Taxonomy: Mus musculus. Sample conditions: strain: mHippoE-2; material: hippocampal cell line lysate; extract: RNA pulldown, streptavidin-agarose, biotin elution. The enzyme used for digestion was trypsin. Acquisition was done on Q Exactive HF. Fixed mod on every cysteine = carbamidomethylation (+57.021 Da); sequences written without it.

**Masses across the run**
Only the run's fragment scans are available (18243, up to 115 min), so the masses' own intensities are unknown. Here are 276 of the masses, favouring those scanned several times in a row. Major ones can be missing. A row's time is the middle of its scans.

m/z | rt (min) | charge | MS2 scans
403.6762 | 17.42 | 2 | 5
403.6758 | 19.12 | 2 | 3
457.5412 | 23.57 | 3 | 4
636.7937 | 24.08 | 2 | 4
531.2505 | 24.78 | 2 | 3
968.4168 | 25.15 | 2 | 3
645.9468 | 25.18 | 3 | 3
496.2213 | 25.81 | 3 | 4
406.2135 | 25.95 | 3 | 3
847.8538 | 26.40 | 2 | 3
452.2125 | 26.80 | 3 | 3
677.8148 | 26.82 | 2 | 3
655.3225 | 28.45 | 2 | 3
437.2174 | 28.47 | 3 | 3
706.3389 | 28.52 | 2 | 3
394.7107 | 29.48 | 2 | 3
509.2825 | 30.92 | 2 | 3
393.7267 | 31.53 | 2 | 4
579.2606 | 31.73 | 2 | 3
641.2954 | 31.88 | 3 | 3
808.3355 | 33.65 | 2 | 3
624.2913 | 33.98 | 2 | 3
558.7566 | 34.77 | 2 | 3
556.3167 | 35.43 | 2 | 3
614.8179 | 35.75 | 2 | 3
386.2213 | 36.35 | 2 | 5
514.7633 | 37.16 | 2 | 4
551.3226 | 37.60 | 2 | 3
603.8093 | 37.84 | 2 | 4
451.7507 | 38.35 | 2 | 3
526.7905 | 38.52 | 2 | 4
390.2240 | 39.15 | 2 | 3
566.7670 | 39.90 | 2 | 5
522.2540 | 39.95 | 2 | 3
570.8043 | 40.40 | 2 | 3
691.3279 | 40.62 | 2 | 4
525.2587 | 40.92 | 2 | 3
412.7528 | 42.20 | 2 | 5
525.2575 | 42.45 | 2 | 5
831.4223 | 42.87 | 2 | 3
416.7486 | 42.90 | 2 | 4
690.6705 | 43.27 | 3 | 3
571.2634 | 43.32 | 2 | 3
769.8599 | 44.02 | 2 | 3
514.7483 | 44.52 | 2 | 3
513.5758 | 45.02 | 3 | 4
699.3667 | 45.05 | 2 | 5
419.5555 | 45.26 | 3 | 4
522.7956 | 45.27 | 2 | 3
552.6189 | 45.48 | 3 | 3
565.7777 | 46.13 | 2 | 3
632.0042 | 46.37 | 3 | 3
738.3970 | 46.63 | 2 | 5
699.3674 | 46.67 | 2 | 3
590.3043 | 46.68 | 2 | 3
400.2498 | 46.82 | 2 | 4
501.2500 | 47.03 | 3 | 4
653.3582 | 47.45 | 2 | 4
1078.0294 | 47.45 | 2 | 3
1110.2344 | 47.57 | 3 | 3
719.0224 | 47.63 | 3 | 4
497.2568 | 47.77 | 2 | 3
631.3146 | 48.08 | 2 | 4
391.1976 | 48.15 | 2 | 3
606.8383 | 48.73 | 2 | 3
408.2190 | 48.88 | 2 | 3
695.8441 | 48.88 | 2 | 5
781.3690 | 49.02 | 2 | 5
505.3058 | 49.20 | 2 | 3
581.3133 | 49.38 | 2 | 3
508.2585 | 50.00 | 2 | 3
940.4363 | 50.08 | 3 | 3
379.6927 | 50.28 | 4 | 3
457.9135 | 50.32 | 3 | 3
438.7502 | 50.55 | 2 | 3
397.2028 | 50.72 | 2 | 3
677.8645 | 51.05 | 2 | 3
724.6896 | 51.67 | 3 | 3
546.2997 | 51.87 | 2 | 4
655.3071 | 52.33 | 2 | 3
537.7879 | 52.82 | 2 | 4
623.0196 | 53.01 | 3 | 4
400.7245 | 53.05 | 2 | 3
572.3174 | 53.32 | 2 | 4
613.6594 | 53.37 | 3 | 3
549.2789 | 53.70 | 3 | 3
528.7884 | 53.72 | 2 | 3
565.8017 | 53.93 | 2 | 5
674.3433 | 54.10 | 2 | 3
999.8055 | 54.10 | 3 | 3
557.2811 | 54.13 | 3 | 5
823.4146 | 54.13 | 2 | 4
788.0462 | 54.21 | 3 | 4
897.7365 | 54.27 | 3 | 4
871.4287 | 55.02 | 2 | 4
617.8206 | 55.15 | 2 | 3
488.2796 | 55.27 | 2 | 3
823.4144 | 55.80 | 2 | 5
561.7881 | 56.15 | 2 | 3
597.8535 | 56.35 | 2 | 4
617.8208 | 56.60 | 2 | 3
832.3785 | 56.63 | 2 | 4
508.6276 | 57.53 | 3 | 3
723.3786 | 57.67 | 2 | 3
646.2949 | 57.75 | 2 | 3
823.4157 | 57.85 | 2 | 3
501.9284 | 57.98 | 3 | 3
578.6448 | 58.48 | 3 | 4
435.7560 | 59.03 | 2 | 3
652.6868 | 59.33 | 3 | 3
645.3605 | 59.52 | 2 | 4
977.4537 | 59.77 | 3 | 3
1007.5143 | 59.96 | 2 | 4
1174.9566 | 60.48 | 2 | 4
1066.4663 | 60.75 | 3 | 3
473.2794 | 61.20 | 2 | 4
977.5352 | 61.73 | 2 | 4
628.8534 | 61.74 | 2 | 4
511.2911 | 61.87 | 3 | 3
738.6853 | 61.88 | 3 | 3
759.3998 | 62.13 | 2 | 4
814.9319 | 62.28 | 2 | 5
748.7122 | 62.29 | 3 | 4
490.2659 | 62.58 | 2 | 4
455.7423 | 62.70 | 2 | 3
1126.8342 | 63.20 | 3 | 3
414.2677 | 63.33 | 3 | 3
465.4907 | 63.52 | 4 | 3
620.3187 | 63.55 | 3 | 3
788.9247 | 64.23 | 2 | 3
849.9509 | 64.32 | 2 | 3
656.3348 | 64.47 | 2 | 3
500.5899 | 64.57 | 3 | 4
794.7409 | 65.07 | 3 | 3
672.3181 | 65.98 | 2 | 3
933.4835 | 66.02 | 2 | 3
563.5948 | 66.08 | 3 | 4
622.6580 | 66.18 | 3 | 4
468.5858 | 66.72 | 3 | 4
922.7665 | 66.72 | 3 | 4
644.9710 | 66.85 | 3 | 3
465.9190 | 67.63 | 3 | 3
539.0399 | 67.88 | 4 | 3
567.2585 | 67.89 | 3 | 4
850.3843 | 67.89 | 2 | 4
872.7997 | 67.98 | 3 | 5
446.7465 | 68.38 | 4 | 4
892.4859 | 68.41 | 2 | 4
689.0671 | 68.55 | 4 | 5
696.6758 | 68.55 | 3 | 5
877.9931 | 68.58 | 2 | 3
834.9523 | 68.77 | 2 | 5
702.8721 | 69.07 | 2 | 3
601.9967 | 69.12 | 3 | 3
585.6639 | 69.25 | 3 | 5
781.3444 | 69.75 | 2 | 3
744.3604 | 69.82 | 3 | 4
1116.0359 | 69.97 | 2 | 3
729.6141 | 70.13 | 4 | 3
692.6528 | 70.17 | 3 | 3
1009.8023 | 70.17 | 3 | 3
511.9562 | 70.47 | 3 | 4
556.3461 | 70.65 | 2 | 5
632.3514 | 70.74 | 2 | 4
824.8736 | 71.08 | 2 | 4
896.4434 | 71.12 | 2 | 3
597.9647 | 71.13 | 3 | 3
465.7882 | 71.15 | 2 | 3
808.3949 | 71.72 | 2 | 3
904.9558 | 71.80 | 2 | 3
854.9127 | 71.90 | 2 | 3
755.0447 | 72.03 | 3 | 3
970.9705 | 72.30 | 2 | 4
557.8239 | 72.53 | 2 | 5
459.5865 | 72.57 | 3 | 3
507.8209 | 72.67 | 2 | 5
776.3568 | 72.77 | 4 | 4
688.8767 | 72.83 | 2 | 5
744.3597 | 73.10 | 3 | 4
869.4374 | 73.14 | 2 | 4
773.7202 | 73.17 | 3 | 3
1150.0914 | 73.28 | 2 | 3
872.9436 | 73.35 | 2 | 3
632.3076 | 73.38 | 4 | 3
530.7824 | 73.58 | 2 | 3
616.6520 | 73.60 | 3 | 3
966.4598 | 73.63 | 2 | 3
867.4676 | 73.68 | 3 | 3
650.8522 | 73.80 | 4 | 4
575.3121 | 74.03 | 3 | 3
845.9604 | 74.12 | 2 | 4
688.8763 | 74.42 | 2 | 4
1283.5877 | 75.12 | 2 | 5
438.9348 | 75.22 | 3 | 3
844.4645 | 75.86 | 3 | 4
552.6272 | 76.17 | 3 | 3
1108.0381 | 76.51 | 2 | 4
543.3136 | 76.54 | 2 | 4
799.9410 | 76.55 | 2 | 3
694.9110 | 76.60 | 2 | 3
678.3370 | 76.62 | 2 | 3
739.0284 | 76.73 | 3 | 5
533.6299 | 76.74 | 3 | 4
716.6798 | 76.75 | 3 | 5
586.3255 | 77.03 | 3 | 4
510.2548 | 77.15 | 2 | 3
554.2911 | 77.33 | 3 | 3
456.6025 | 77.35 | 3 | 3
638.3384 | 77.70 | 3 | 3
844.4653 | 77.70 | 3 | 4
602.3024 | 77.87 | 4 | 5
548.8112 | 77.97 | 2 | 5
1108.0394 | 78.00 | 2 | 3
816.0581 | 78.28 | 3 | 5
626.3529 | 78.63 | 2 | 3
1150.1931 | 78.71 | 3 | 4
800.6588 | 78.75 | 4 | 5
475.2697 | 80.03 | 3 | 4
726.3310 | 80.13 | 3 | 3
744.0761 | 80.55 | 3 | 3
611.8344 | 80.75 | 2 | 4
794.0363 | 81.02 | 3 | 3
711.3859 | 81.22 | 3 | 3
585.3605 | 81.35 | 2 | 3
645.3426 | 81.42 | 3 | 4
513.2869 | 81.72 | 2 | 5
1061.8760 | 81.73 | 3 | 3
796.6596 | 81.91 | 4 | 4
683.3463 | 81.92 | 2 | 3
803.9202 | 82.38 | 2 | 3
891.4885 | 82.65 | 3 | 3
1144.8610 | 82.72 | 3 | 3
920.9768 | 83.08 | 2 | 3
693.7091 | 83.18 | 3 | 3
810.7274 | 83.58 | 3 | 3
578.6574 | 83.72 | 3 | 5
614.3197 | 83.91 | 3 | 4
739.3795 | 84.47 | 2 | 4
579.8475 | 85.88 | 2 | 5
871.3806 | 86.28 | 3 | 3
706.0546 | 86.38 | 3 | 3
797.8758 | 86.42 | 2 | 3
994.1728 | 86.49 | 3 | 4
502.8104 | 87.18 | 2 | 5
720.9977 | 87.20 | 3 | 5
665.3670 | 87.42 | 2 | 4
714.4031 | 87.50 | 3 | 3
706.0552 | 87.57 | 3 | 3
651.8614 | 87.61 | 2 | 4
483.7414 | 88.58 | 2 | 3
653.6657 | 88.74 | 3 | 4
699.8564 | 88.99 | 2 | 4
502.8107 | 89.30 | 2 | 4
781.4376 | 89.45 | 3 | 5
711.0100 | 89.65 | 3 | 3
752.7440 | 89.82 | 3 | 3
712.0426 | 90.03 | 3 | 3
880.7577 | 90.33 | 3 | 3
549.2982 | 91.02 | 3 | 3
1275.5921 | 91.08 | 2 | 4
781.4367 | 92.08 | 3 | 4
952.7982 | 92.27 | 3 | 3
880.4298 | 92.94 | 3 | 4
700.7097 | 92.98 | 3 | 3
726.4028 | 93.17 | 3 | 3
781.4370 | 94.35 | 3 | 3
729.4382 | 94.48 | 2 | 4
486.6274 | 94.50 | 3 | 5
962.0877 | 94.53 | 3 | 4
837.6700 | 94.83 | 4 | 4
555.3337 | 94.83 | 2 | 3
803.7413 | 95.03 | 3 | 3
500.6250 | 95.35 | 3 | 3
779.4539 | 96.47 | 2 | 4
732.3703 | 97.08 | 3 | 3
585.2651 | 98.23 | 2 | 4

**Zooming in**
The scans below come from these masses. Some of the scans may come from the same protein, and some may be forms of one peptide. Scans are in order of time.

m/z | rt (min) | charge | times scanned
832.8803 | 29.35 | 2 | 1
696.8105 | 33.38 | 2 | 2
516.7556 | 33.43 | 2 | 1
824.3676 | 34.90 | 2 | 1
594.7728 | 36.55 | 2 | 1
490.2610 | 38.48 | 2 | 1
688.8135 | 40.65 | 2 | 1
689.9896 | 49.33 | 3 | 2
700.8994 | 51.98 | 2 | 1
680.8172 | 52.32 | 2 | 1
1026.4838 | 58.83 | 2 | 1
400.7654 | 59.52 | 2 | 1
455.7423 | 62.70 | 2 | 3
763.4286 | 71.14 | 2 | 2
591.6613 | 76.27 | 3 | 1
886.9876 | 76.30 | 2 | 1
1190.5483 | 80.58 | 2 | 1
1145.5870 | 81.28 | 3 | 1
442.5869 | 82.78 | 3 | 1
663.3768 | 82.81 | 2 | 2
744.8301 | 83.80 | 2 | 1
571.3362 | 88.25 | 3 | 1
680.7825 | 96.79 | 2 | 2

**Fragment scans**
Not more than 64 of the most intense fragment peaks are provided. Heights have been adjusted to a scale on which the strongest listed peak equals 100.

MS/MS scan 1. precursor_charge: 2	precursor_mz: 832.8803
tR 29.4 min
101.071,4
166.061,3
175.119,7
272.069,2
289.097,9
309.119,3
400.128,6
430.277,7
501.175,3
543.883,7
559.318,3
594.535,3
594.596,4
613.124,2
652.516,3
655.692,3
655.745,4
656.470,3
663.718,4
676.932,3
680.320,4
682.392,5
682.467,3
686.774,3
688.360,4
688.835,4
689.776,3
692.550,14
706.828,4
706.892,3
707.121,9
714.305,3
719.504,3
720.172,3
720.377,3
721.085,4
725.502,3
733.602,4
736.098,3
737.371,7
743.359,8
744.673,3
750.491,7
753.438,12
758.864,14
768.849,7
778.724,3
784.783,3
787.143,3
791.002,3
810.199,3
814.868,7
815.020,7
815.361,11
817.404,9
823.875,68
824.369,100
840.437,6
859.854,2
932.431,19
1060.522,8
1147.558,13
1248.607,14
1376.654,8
Identified fragments:
824.37	p-NH3++
823.88	p-H2O++
932.43	y8
1248.61	y11
1147.56	y10
289.10	b2
817.40	y7
1376.65	y12
1060.52	y9
430.28	y4
768.85	y13++
175.12	y1
400.13	b3-NH3
688.36	y6
688.84	y12++
680.32	y12-NH3++
101.07	a1
501.18	b4-NH3
559.32	y5
272.07	b2-NH3
ID: QCQTSKDEEEALAR
ID confidence: confident
Source protein: CWF19-like protein 1 (Cwf19l1, Q8CI33)

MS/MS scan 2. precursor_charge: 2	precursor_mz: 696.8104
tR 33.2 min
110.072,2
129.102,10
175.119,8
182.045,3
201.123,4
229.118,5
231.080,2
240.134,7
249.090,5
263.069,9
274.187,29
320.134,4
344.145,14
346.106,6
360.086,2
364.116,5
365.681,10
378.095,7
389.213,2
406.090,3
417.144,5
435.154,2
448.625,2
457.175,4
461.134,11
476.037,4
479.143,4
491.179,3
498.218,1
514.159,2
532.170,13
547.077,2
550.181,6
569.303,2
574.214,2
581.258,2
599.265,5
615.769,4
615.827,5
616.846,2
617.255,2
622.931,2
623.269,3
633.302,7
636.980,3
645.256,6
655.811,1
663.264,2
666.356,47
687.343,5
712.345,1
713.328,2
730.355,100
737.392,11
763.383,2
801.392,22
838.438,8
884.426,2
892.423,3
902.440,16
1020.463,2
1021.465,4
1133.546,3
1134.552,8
Identified fragments:
730.36	y6
666.36	y6-CH4SO
274.19	y2
801.39	y7
902.44	y8
344.15	b3
737.39	y7-CH4SO
365.68	y6++
263.07	DM(ox) internal
838.44	y8-CH4SO
175.12	y1
633.30	y5
378.10	DDM(ox) internal
346.11	DM(ox)T-H2O internal
645.26	b6-H2O
249.09	M(ox)T internal
364.12	DM(ox)T internal
599.27	b6-CH4SO
229.12	b2
457.18	PPM(ox)D internal
479.14	DDM(ox)T internal
201.12	a2
491.18	b4
574.21	b5-H2O
231.08	M(ox)T-H2O internal
713.33	y6-NH3
884.43	y8-H2O
569.30	y5-CH4SO
389.21	y3
435.15	DM(ox)TA internal
663.26	b6
712.35	y6-H2O
ID: IDDM(ox)TAPPM(ox)DVR
ID confidence: confident
Source protein: Replication protein A 32 kDa subunit (Rpa2, Q62193)

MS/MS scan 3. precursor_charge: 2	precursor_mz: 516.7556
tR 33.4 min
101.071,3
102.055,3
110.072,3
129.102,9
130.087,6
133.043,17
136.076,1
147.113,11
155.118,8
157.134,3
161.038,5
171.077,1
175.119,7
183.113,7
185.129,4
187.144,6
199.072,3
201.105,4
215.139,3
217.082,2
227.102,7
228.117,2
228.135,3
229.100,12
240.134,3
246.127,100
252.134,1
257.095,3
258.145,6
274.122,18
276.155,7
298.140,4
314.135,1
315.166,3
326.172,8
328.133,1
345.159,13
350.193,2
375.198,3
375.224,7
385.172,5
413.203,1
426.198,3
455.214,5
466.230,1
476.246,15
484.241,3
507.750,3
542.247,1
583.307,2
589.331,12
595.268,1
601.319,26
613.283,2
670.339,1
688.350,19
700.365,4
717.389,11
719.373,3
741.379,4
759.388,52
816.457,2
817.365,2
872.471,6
Identified fragments:
246.13	a2
759.39	y7
601.32	y5
688.35	y6
274.12	b2
133.04	a1
345.16	b3
147.11	y1
129.10	y1-H2O
326.17	PEV internal
375.22	y3
227.10	PE internal
276.16	y2
130.09	y1-NH3
258.15	y2-H2O
872.47	y8
455.21	PEVE internal
385.17	ASPE internal
741.38	y7-H2O
185.13	LA internal
507.75	p-H2O++
157.13	LA-CO internal
102.06	imm E
583.31	y5-H2O
314.14	SPE internal
670.34	y6-H2O
413.20	SPEV internal
ID: CLASPEVEK
ID confidence: confident
Source protein: CWF19-like protein 1 (Cwf19l1, Q8CI33)

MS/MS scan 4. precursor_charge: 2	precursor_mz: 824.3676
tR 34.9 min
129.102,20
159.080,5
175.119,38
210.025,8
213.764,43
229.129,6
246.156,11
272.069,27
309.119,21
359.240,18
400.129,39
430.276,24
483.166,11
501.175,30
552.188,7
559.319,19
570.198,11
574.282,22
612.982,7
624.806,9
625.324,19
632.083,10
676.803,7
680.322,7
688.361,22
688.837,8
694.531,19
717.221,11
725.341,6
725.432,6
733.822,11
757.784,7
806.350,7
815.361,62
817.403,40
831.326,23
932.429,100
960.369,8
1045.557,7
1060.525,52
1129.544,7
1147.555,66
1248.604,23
Against scan 1, the neutral mass is about 17.03 Da lighter. Shared peaks include scan 1's y5, y6, y7, y8, y9, y10, y11 and y12++. Shifted by that mass: that scan's b2 to 272.07.
Identified fragments:
932.43	y8
1147.56	y10
815.36	p-H2O++
1060.53	y9
817.40	y7
400.13	b3
175.12	y1
501.18	b4
272.07	b2
430.28	y4
1248.60	y11
831.33	b7
574.28	y10++
688.36	y6
559.32	y5
359.24	y3
246.16	y2
570.20	b5-H2O
483.17	b4-H2O
624.81	y11++
960.37	b8
688.84	y12++
680.32	y12-NH3++
1129.54	y10-H2O
229.13	y2-NH3
ID: (pyro)-QCQTSKDEEEALAR
ID confidence: confident
Source protein: CWF19-like protein 1 (Cwf19l1, Q8CI33)

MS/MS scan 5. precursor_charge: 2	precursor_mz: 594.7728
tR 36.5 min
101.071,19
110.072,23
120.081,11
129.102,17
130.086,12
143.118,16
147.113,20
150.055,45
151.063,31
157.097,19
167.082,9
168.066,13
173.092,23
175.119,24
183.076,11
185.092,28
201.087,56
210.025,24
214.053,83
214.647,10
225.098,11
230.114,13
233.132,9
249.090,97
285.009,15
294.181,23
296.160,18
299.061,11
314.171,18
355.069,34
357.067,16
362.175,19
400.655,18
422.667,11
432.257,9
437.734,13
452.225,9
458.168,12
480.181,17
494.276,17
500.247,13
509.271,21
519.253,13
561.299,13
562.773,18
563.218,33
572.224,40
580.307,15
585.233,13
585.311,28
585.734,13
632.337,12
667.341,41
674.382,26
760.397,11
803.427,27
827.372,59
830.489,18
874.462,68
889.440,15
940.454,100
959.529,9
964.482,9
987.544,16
Identified fragments:
940.45	y8
249.09	b2
827.37	y7
667.34	y6
185.09	b2-CH4SO
294.18	y2
509.27	y4
147.11	y1
101.07	imm Q
362.18	b3
562.77	p-CH4SO++
129.10	y1-H2O
580.31	y5
130.09	y1-NH3
120.08	imm F
ID: TM(ox)LCSASQFK
ID confidence: confident
Source protein: CWF19-like protein 1 (Cwf19l1, Q8CI33)

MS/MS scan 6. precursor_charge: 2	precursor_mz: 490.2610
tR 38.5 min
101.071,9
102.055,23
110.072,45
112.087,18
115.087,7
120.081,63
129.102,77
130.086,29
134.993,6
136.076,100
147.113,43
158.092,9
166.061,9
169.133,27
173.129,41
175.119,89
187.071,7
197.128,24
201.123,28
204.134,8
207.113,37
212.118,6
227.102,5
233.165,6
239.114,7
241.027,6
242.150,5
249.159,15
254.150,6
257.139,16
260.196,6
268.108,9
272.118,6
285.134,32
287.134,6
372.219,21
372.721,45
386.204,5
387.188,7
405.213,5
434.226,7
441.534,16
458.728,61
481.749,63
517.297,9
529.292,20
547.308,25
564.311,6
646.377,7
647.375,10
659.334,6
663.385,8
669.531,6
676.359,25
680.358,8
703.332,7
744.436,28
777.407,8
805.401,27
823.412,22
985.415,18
Identified fragments:
175.12	y1
481.75	p-NH3++
120.08	imm F
805.40	b6
676.36	b5
102.06	imm E
823.41	y6
529.29	b4
112.09	imm R-NH3
158.09	y1-NH3
777.41	a6
663.39	y5
287.13	y2-NH3
659.33	b5-NH3
564.31	y4
ID: RCVLFER
ID confidence: confident
Source protein: CWF19-like protein 1 (Cwf19l1, Q8CI33)

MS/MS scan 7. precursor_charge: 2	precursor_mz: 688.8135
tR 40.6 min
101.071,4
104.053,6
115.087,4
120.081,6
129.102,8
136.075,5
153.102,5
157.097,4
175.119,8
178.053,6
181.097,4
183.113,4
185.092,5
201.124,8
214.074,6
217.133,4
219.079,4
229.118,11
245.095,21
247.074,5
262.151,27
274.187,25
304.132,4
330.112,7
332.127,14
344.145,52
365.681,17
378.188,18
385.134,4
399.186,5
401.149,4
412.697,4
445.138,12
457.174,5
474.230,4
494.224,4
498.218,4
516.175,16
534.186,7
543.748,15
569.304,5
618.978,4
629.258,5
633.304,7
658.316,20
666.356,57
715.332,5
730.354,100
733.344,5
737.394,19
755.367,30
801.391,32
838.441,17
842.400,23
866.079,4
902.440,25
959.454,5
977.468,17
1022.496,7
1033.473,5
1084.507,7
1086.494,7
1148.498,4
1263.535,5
Compared with scan 2, this peptide measures about 15.99 Da lighter. Shared peaks include scan 2's b3, y1, y2, y5, y6, y6++, y7 and y8.
Identified fragments:
730.35	y6
666.36	y6-CH4SO
344.15	b3
801.39	y7
902.44	y8
274.19	y2
245.10	PM(ox) internal
737.39	y7-CH4SO
838.44	y8-CH4SO
365.68	y6++
229.12	b2
175.12	y1
201.12	a2
633.30	y5
1084.51	y10-CH4SO
104.05	imm M
1033.47	y9
247.07	DM internal
1263.54	y11
569.30	y5-CH4SO
457.17	b4-H2O
629.26	b6-H2O
1148.50	y10
304.13	MTA internal
219.08	DM-CO internal
ID: IDDMTAPPM(ox)DVR
ID confidence: confident
Source protein: Replication protein A 32 kDa subunit (Rpa2, Q62193)

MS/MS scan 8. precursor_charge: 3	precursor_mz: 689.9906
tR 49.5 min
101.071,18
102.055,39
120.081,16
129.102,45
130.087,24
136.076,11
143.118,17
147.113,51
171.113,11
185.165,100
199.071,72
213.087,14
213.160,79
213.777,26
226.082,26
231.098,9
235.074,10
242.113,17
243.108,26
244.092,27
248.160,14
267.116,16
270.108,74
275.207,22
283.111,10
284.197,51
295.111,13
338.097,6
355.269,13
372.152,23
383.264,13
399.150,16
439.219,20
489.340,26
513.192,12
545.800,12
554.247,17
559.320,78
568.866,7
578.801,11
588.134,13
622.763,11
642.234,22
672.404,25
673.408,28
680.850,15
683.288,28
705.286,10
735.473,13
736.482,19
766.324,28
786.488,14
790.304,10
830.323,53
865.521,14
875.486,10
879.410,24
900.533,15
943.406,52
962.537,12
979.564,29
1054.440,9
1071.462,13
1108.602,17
Identified fragments:
185.17	a2
213.16	b2
830.32	y6
943.41	y7
147.11	y1
284.20	b3
129.10	y1-H2O
102.06	imm E
766.32	y6-CH4SO
683.29	y5
879.41	y7-CH4SO
130.09	y1-NH3
372.15	NQE internal
439.22	y3
101.07	imm Q
554.25	y4
355.27	a4
383.26	b4
1071.46	y8
136.08	imm Y
1054.44	y8-NH3
ID: VLAVNQENEQLM(ox)EDYEK
ID confidence: confident
Source protein: Alpha-actinin-1 (Actn1, Q7TPR4)

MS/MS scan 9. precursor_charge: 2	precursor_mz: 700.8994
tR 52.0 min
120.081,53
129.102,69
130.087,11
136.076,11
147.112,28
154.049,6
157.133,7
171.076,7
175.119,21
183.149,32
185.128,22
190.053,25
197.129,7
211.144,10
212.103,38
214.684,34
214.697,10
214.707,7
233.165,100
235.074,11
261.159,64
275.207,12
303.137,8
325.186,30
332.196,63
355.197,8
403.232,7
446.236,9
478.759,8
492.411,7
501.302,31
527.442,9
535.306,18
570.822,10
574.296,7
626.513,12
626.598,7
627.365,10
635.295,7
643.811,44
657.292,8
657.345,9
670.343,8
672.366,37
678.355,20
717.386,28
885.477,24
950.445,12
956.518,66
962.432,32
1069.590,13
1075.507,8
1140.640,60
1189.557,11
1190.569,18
Identified fragments:
233.17	a2
129.10	y1-H2O
956.52	y9
261.16	b2
332.20	b3
1140.64	y11
120.08	imm F
212.10	NP internal
672.37	y6
501.30	y4
147.11	y1
885.48	y8
185.13	IA internal
535.31	y10++
1069.59	y10
275.21	y2
130.09	y1-NH3
570.82	y11++
627.37	y12++
355.20	PEK internal
478.76	y9++
157.13	IA-CO internal
ID: FIALANVGNPEKK
ID confidence: confident
Source protein: CWF19-like protein 1 (Cwf19l1, Q8CI33)
Probable second peptide in the scan: LPNLDCIQNANK/2 at m/z 700.35, with b2 211.14, b3 325.19, y4 446.24, y5 574.30, y8 962.43, y10 1189.56

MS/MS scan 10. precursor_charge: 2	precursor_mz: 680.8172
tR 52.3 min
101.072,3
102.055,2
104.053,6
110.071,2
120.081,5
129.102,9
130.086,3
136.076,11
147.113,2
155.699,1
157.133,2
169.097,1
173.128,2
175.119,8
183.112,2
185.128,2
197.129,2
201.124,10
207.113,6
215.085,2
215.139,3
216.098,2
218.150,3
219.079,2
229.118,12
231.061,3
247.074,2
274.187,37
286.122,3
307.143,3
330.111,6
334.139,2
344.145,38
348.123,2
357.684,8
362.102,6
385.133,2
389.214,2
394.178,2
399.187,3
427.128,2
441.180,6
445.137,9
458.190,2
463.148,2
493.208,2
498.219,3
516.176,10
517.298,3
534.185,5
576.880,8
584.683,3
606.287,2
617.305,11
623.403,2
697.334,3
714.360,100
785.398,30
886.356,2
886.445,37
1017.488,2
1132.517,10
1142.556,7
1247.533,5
Against scan 7, the neutral mass is about 15.99 Da lighter. Recurring here: that scan's b2, b3, y1 and y2. Moved by the same mass, divided by the ion's charge: that scan's y5 to 617.31, y6 to 714.36, y6++ to 357.68, y7 to 785.40, y8 to 886.45.
Identified fragments:
714.36	y6
344.15	b3
886.45	y8
274.19	y2
785.40	y7
229.12	b2
617.31	y5
1132.52	y10
201.12	a2
357.68	y6++
175.12	y1
441.18	PPMD internal
330.11	DMT-H2O internal
362.10	DDM internal
104.05	imm M
1247.53	y11
697.33	y6-NH3
231.06	DD internal
1017.49	y9
247.07	DM internal
219.08	DM-CO internal
463.15	DDMT internal
389.21	y3
348.12	DMT internal
169.10	AP internal
ID: IDDMTAPPMDVR
ID confidence: confident
Source protein: Replication protein A 32 kDa subunit (Rpa2, Q62193)

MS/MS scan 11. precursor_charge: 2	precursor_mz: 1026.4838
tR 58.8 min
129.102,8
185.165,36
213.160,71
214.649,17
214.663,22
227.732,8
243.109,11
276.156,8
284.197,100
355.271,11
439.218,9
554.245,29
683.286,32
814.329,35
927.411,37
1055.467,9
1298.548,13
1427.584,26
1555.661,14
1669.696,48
Compared with scan 8, the neutral mass is about 16.00 Da lighter. Shared peaks include scan 8's b2, b3, y3, y4 and y5. Shifted by that mass: that scan's y6 to 814.33, y7 to 927.41, y8 to 1055.47.
Identified fragments:
284.20	b3
213.16	b2
1669.70	y13
927.41	y7
185.17	a2
814.33	y6
683.29	y5
554.25	y4
1427.58	y11
1555.66	y12
1298.55	y10
243.11	NQ internal
439.22	y3
1055.47	y8
276.16	y2
129.10	y1-H2O
ID: VLAVNQENEQLMEDYEK
ID confidence: confident
Source protein: Alpha-actinin-1 (Actn1, Q7TPR4)

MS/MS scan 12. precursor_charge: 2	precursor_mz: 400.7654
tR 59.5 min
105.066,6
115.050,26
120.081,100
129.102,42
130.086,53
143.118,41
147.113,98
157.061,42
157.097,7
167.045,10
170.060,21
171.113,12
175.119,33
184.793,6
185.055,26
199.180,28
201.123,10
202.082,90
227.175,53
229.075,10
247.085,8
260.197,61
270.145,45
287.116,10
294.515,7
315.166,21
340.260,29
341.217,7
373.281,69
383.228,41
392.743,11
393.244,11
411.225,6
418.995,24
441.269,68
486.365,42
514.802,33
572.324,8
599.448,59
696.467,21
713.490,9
Identified fragments:
147.11	y1
202.08	b2
373.28	y3
260.20	y2
599.45	y5
227.18	LL internal
130.09	y1-NH3
486.37	y4
129.10	y1-H2O
340.26	LLL internal
199.18	LL-CO internal
185.06	b2-NH3
315.17	b3
696.47	y6-NH3
713.49	y6
341.22	NLL internal
411.23	b4-NH3
ID: SNLLLLK
ID confidence: confident
Source protein: Pentatricopeptide repeat-containing protein 2, mitochondrial (Ptcd2, Q8R3K3) (or a close relative)

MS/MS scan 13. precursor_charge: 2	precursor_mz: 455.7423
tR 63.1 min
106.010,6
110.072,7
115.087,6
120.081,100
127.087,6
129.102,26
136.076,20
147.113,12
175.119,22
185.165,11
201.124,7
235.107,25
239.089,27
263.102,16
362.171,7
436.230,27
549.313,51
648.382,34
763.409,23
Identified fragments:
120.08	imm F
549.31	y4
648.38	y5
436.23	y3
235.11	a2
763.41	y6
175.12	y1
263.10	b2
362.17	b3
ID: FDVLFNR
ID confidence: confident
Source protein: CWF19-like protein 1 (Cwf19l1, Q8CI33)

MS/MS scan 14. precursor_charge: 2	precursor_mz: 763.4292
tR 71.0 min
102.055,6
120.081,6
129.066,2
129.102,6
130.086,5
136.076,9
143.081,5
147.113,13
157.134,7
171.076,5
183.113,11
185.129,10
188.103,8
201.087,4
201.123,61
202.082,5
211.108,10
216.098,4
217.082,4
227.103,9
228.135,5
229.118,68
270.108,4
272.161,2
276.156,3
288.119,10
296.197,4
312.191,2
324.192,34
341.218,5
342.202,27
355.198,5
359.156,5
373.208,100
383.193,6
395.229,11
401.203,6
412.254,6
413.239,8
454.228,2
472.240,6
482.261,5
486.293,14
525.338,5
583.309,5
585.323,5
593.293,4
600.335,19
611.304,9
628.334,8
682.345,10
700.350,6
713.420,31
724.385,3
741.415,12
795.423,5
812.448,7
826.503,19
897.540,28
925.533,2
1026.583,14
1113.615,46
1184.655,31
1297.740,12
Identified fragments:
373.21	y3
229.12	b2
201.12	a2
1113.62	y10
324.19	b3-H2O
1184.66	y11
713.42	y6
897.54	y8
342.20	b3
826.50	y7
600.34	y5
1026.58	y9
486.29	y4
147.11	y1
1297.74	y12
395.23	b4-H2O
288.12	ASE internal
211.11	b2-H2O
682.35	b7-H2O
185.13	LA internal
227.10	PE internal
611.30	b6-H2O
413.24	b4
157.13	LA-CO internal
102.06	a1
129.10	y1-H2O
700.35	b7
412.25	AILN internal
401.20	LASE internal
583.31	y5-NH3
341.22	ILN internal
228.14	LN internal
130.09	y1-NH3
355.20	y3-H2O
482.26	b5-H2O
359.16	ASEA internal
795.42	b8-H2O
201.09	EA internal
217.08	SE internal
270.11	ASE-H2O internal
276.16	y2
454.23	NIPE internal
272.16	LAS internal
ID: EVLASEAILNIPEK
ID confidence: confident
Source protein: CWF19-like protein 1 (Cwf19l1, Q8CI33)

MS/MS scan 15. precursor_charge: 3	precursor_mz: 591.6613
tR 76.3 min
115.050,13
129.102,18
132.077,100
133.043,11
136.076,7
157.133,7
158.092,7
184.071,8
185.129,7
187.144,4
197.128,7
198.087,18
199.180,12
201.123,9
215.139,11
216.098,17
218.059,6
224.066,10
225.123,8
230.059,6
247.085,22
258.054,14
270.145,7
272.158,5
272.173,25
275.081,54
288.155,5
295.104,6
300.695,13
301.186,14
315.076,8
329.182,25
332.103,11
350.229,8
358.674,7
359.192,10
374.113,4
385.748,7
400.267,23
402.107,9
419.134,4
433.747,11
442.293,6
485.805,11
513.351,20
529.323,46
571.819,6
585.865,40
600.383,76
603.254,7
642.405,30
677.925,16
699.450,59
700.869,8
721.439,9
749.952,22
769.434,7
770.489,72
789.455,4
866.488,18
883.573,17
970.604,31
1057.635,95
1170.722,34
Identified fragments:
1057.64	y10
600.38	y5
770.49	y7
699.45	y6
275.08	b2
529.32	y10++
585.87	y11++
1170.72	y11
970.60	y9
642.41	y12++
272.17	y2
329.18	GSAL internal
400.27	y3
749.95	y15++
247.09	a2
513.35	y4
198.09	GSA-H2O internal
883.57	y8
216.10	GSA internal
677.93	y13++
258.05	b2-NH3
300.70	y5++
332.10	b3
133.04	imm C(cam)
485.81	y9++
359.19	SSLA internal
201.12	IS internal
721.44	y14++
402.11	b4-NH3
315.08	b3-NH3
350.23	y6++
185.13	AL internal
157.13	AL-CO internal
270.15	ISS-H2O internal
603.25	b6
158.09	y1-NH3
385.75	y7++
442.29	y8++
218.06	CG internal
288.16	ISS internal
419.13	b4
ID: NCGSALISSLAVSLKPR
ID confidence: confident
Source protein: CWF19-like protein 1 (Cwf19l1, Q8CI33)

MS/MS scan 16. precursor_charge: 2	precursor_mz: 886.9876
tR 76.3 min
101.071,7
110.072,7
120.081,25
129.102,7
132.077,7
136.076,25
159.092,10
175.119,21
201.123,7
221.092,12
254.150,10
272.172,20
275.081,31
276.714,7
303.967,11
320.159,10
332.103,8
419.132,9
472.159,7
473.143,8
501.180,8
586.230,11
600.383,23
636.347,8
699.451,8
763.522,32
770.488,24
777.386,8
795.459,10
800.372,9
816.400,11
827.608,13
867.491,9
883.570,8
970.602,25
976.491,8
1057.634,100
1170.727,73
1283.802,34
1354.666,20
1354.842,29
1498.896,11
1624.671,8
The same neutral mass as scan 15, in a different charge state and at about the same time. Recurring here: that scan's y2, y5, y6, y7, y8, y9, y10 and y11.
Identified fragments:
1057.63	y10
1170.73	y11
1283.80	y12
275.08	b2
1354.84	y13
970.60	y9
770.49	y7
600.38	y5
175.12	y1
272.17	y2
1498.90	y15
586.23	b6-NH3
419.13	b4
699.45	y6
332.10	b3
883.57	y8
473.14	b5-NH3
201.12	IS internal
472.16	b5-H2O
ID: NCGSALISSLAVSLKPR
ID confidence: confident
Source protein: CWF19-like protein 1 (Cwf19l1, Q8CI33)

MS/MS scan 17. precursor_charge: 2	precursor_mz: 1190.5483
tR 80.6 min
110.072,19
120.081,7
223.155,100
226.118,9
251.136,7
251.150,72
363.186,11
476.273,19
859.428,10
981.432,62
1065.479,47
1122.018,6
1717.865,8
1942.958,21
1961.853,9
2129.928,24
Identified fragments:
223.16	a2
251.15	b2
981.43	y16++
1065.48	y18++
2129.93	y18
110.07	imm H
476.27	y4
363.19	y3
226.12	PQ internal
1961.85	y16
120.08	imm F
1122.02	y19++
ID: HIPAPQEESACQFFFDLSEK
ID confidence: fairly confident
Source protein: CWF19-like protein 1 (Cwf19l1, Q8CI33)

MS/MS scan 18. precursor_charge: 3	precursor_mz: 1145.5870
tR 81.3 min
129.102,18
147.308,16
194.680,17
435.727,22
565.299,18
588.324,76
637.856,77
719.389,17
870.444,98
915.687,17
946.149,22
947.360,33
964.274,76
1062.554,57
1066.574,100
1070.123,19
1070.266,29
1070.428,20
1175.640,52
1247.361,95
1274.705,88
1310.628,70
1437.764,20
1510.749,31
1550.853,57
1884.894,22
Identified fragments:
1066.57	y10
870.44	y8
1274.71	b13
637.86	b13++
588.32	b12++
1310.63	y12
1062.55	b11
1550.85	b15
1175.64	b12
1510.75	y14
435.73	y8++
1884.89	y18
1437.76	b14
565.30	y5
129.10	y1-H2O
719.39	b14++
ID: KGVFTGSSGLQIVYLSGTESLDEPVPAHSFSPK
ID confidence: fairly confident
Source protein: CWF19-like protein 1 (Cwf19l1, Q8CI33)

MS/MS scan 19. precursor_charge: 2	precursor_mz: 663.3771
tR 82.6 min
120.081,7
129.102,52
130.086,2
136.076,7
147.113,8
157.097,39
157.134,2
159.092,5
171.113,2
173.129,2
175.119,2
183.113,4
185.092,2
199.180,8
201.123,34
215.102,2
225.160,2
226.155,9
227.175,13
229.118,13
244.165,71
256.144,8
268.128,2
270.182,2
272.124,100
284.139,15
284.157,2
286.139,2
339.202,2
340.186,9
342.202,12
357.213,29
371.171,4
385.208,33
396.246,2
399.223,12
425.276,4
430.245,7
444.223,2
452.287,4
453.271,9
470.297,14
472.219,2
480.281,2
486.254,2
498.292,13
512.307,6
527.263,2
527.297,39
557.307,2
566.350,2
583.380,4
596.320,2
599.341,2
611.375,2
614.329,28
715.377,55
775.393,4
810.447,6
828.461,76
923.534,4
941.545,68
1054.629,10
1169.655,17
Identified fragments:
272.12	b3
828.46	y7
244.17	y2
941.55	y8
715.38	y6
129.10	a2
527.30	y4
157.10	b2
201.12	DI-CO internal
385.21	b4
357.21	a4
614.33	y5
1169.66	y10
284.14	PW internal
470.30	a5
229.12	DI internal
498.29	b5
227.18	IL internal
342.20	DIL internal
399.22	LTSP internal
1054.63	y9
226.16	y2-H2O
199.18	IL-CO internal
256.14	PW-CO internal
147.11	y1
430.25	y3
810.45	y7-H2O
159.09	imm W
371.17	SPW internal
583.38	a6
923.53	y8-H2O
130.09	y1-NH3
472.22	TSPW internal
215.10	VD internal
596.32	y5-H2O
185.09	SP internal
286.14	TSP internal
480.28	b5-H2O
611.38	b6
268.13	TSP-H2O internal
ID: GVDILLTSPWPK
ID confidence: confident
Source protein: CWF19-like protein 1 (Cwf19l1, Q8CI33)

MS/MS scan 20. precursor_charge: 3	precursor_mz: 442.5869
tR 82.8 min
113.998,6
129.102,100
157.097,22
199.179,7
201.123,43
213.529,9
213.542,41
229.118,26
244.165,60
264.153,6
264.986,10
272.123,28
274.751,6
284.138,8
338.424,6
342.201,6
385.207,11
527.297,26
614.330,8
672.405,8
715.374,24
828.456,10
Same neutral mass as scan 19, in a different charge state and at about the same time. Shared peaks include that scan's b2, b3, b4, y2, y4, y5, y6 and y7.
Identified fragments:
129.10	a2
244.17	y2
201.12	DI-CO internal
272.12	b3
229.12	DI internal
527.30	y4
715.37	y6
157.10	b2
385.21	b4
828.46	y7
614.33	y5
284.14	PW internal
342.20	DIL internal
264.15	y4++
ID: GVDILLTSPWPK
ID confidence: confident
Source protein: CWF19-like protein 1 (Cwf19l1, Q8CI33)

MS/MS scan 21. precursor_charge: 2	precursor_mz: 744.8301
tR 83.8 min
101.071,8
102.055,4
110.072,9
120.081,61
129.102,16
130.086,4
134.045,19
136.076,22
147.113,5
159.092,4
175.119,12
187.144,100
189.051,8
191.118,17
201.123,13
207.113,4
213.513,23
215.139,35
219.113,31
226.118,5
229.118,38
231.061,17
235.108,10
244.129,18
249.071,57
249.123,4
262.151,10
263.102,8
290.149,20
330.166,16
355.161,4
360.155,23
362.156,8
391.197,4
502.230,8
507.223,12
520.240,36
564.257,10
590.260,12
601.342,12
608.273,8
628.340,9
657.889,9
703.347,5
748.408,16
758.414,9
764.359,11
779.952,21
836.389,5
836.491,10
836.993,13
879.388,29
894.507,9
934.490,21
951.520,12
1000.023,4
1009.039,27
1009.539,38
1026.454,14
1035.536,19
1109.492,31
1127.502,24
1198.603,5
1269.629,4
Identified fragments:
120.08	imm F
249.07	y2
520.24	b4
1109.49	b9-H2O
879.39	b7
1127.50	b9
360.16	PFD internal
134.05	y1
244.13	b2
231.06	y2-H2O
330.17	TLD internal
1026.45	b8
507.22	PFDF internal
764.36	b6
564.26	b9++
502.23	b4-H2O
362.16	y3
608.27	PFDFT internal
226.12	b2-H2O
102.06	imm E
391.20	b3
ID: KDFEPFDFTLDD
ID confidence: confident
Source protein: CWF19-like protein 1 (Cwf19l1, Q8CI33)

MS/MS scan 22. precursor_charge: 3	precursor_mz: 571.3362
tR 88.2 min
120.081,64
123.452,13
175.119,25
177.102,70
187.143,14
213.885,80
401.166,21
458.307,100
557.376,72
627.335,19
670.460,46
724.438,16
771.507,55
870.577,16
Identified fragments:
458.31	y4
557.38	y5
771.51	y7
670.46	y6
175.12	y1
401.17	GDVE internal
627.34	b6
870.58	y8
ID: IGDVEISQVTIVGIIR
ID confidence: fairly confident
Source protein: Replication protein A 32 kDa subunit (Rpa2, Q62193)

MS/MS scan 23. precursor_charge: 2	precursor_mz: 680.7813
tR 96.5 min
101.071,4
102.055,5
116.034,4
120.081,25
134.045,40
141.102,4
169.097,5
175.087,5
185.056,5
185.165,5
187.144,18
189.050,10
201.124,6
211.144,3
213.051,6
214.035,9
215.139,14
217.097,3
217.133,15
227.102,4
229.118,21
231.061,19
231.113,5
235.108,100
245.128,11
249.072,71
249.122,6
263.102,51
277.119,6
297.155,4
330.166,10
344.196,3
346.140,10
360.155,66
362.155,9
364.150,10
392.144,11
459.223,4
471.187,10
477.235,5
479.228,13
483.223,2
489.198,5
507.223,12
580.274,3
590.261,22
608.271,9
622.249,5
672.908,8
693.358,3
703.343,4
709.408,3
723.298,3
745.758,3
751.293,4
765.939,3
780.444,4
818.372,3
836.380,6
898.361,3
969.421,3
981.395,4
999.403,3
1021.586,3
Compared with scan 21, the neutral mass is about 128.10 Da lighter. Recurring here: that scan's y1, y2 and y3. Shifted by that mass: that scan's b3 to 263.10 (b2 here), b4 to 392.14 (b3 here), b7 to 751.29 (b6 here), b8 to 898.36 (b7 here), b9 to 999.40 (b8 here).
Identified fragments:
235.11	a2
249.07	y2
360.16	PFD internal
263.10	b2
134.05	y1
120.08	imm F
229.12	LD internal
231.06	y2-H2O
187.14	TL-CO internal
217.13	PF-CO internal
215.14	TL internal
507.22	PFDF internal
245.13	PF internal
392.14	b3
471.19	b4-H2O
330.17	TLD internal
364.15	a3
608.27	PFDFT internal
362.16	y3
249.12	FT internal
277.12	FE internal
201.12	LD-CO internal
477.24	DFTL internal
489.20	b4
102.06	imm E
231.11	FT-H2O internal
981.40	b8-H2O
116.03	y1-H2O
227.10	EP internal
751.29	b6
723.30	a6
898.36	b7
999.40	b8
969.42	y8
ID: DFEPFDFTLDD
ID confidence: confident
Source protein: CWF19-like protein 1 (Cwf19l1, Q8CI33)

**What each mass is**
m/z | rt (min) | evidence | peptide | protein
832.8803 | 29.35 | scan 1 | QCQTSKDEEEALAR | Cwf19l1
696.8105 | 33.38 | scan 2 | IDDM(ox)TAPPM(ox)DVR | Rpa2
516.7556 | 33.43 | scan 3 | CLASPEVEK | Cwf19l1
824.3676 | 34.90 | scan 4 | (pyro)-QCQTSKDEEEALAR | Cwf19l1
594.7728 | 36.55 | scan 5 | TM(ox)LCSASQFK | Cwf19l1
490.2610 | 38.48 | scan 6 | RCVLFER | Cwf19l1
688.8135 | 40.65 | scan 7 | IDDMTAPPM(ox)DVR | Rpa2
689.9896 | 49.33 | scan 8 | VLAVNQENEQLM(ox)EDYEK | Actn1
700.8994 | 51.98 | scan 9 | FIALANVGNPEKK | Cwf19l1
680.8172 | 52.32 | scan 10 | IDDMTAPPMDVR | Rpa2
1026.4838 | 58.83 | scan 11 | VLAVNQENEQLMEDYEK | Actn1
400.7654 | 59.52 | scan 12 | SNLLLLK | Ptcd2 (or a close relative)
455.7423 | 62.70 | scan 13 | FDVLFNR | Cwf19l1
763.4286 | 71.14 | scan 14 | EVLASEAILNIPEK | Cwf19l1
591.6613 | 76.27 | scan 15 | NCGSALISSLAVSLKPR | Cwf19l1
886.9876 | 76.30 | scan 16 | NCGSALISSLAVSLKPR | Cwf19l1
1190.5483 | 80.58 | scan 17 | HIPAPQEESACQFFFDLSEK | Cwf19l1
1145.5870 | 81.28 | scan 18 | KGVFTGSSGLQIVYLSGTESLDEPVPAHSFSPK | Cwf19l1
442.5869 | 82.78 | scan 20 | GVDILLTSPWPK | Cwf19l1
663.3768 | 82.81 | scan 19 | GVDILLTSPWPK | Cwf19l1
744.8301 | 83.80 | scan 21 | KDFEPFDFTLDD | Cwf19l1
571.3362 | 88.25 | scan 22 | IGDVEISQVTIVGIIR | Rpa2
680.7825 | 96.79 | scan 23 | DFEPFDFTLDD | Cwf19l1

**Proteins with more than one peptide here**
- Scans 1, 3, 4, 5, 6, 9, 13, 14, 15, 16, 17, 18, 19, 20, 21 and 23: 13 peptides of CWF19-like protein 1 (Cwf19l1, Q8CI33). These scans cover residues 18-24, 99-131, 138-159, 175-191, 223-235, 278-297, 330-338, 401-407, 491-504, 509-522 and 526-537 of its 537 residues.
- Scans 2, 7, 10 and 22: 2 peptides of Replication protein A 32 kDa subunit (Rpa2, Q62193). These scans cover residues 66-81 and 94-105 of its 270 residues.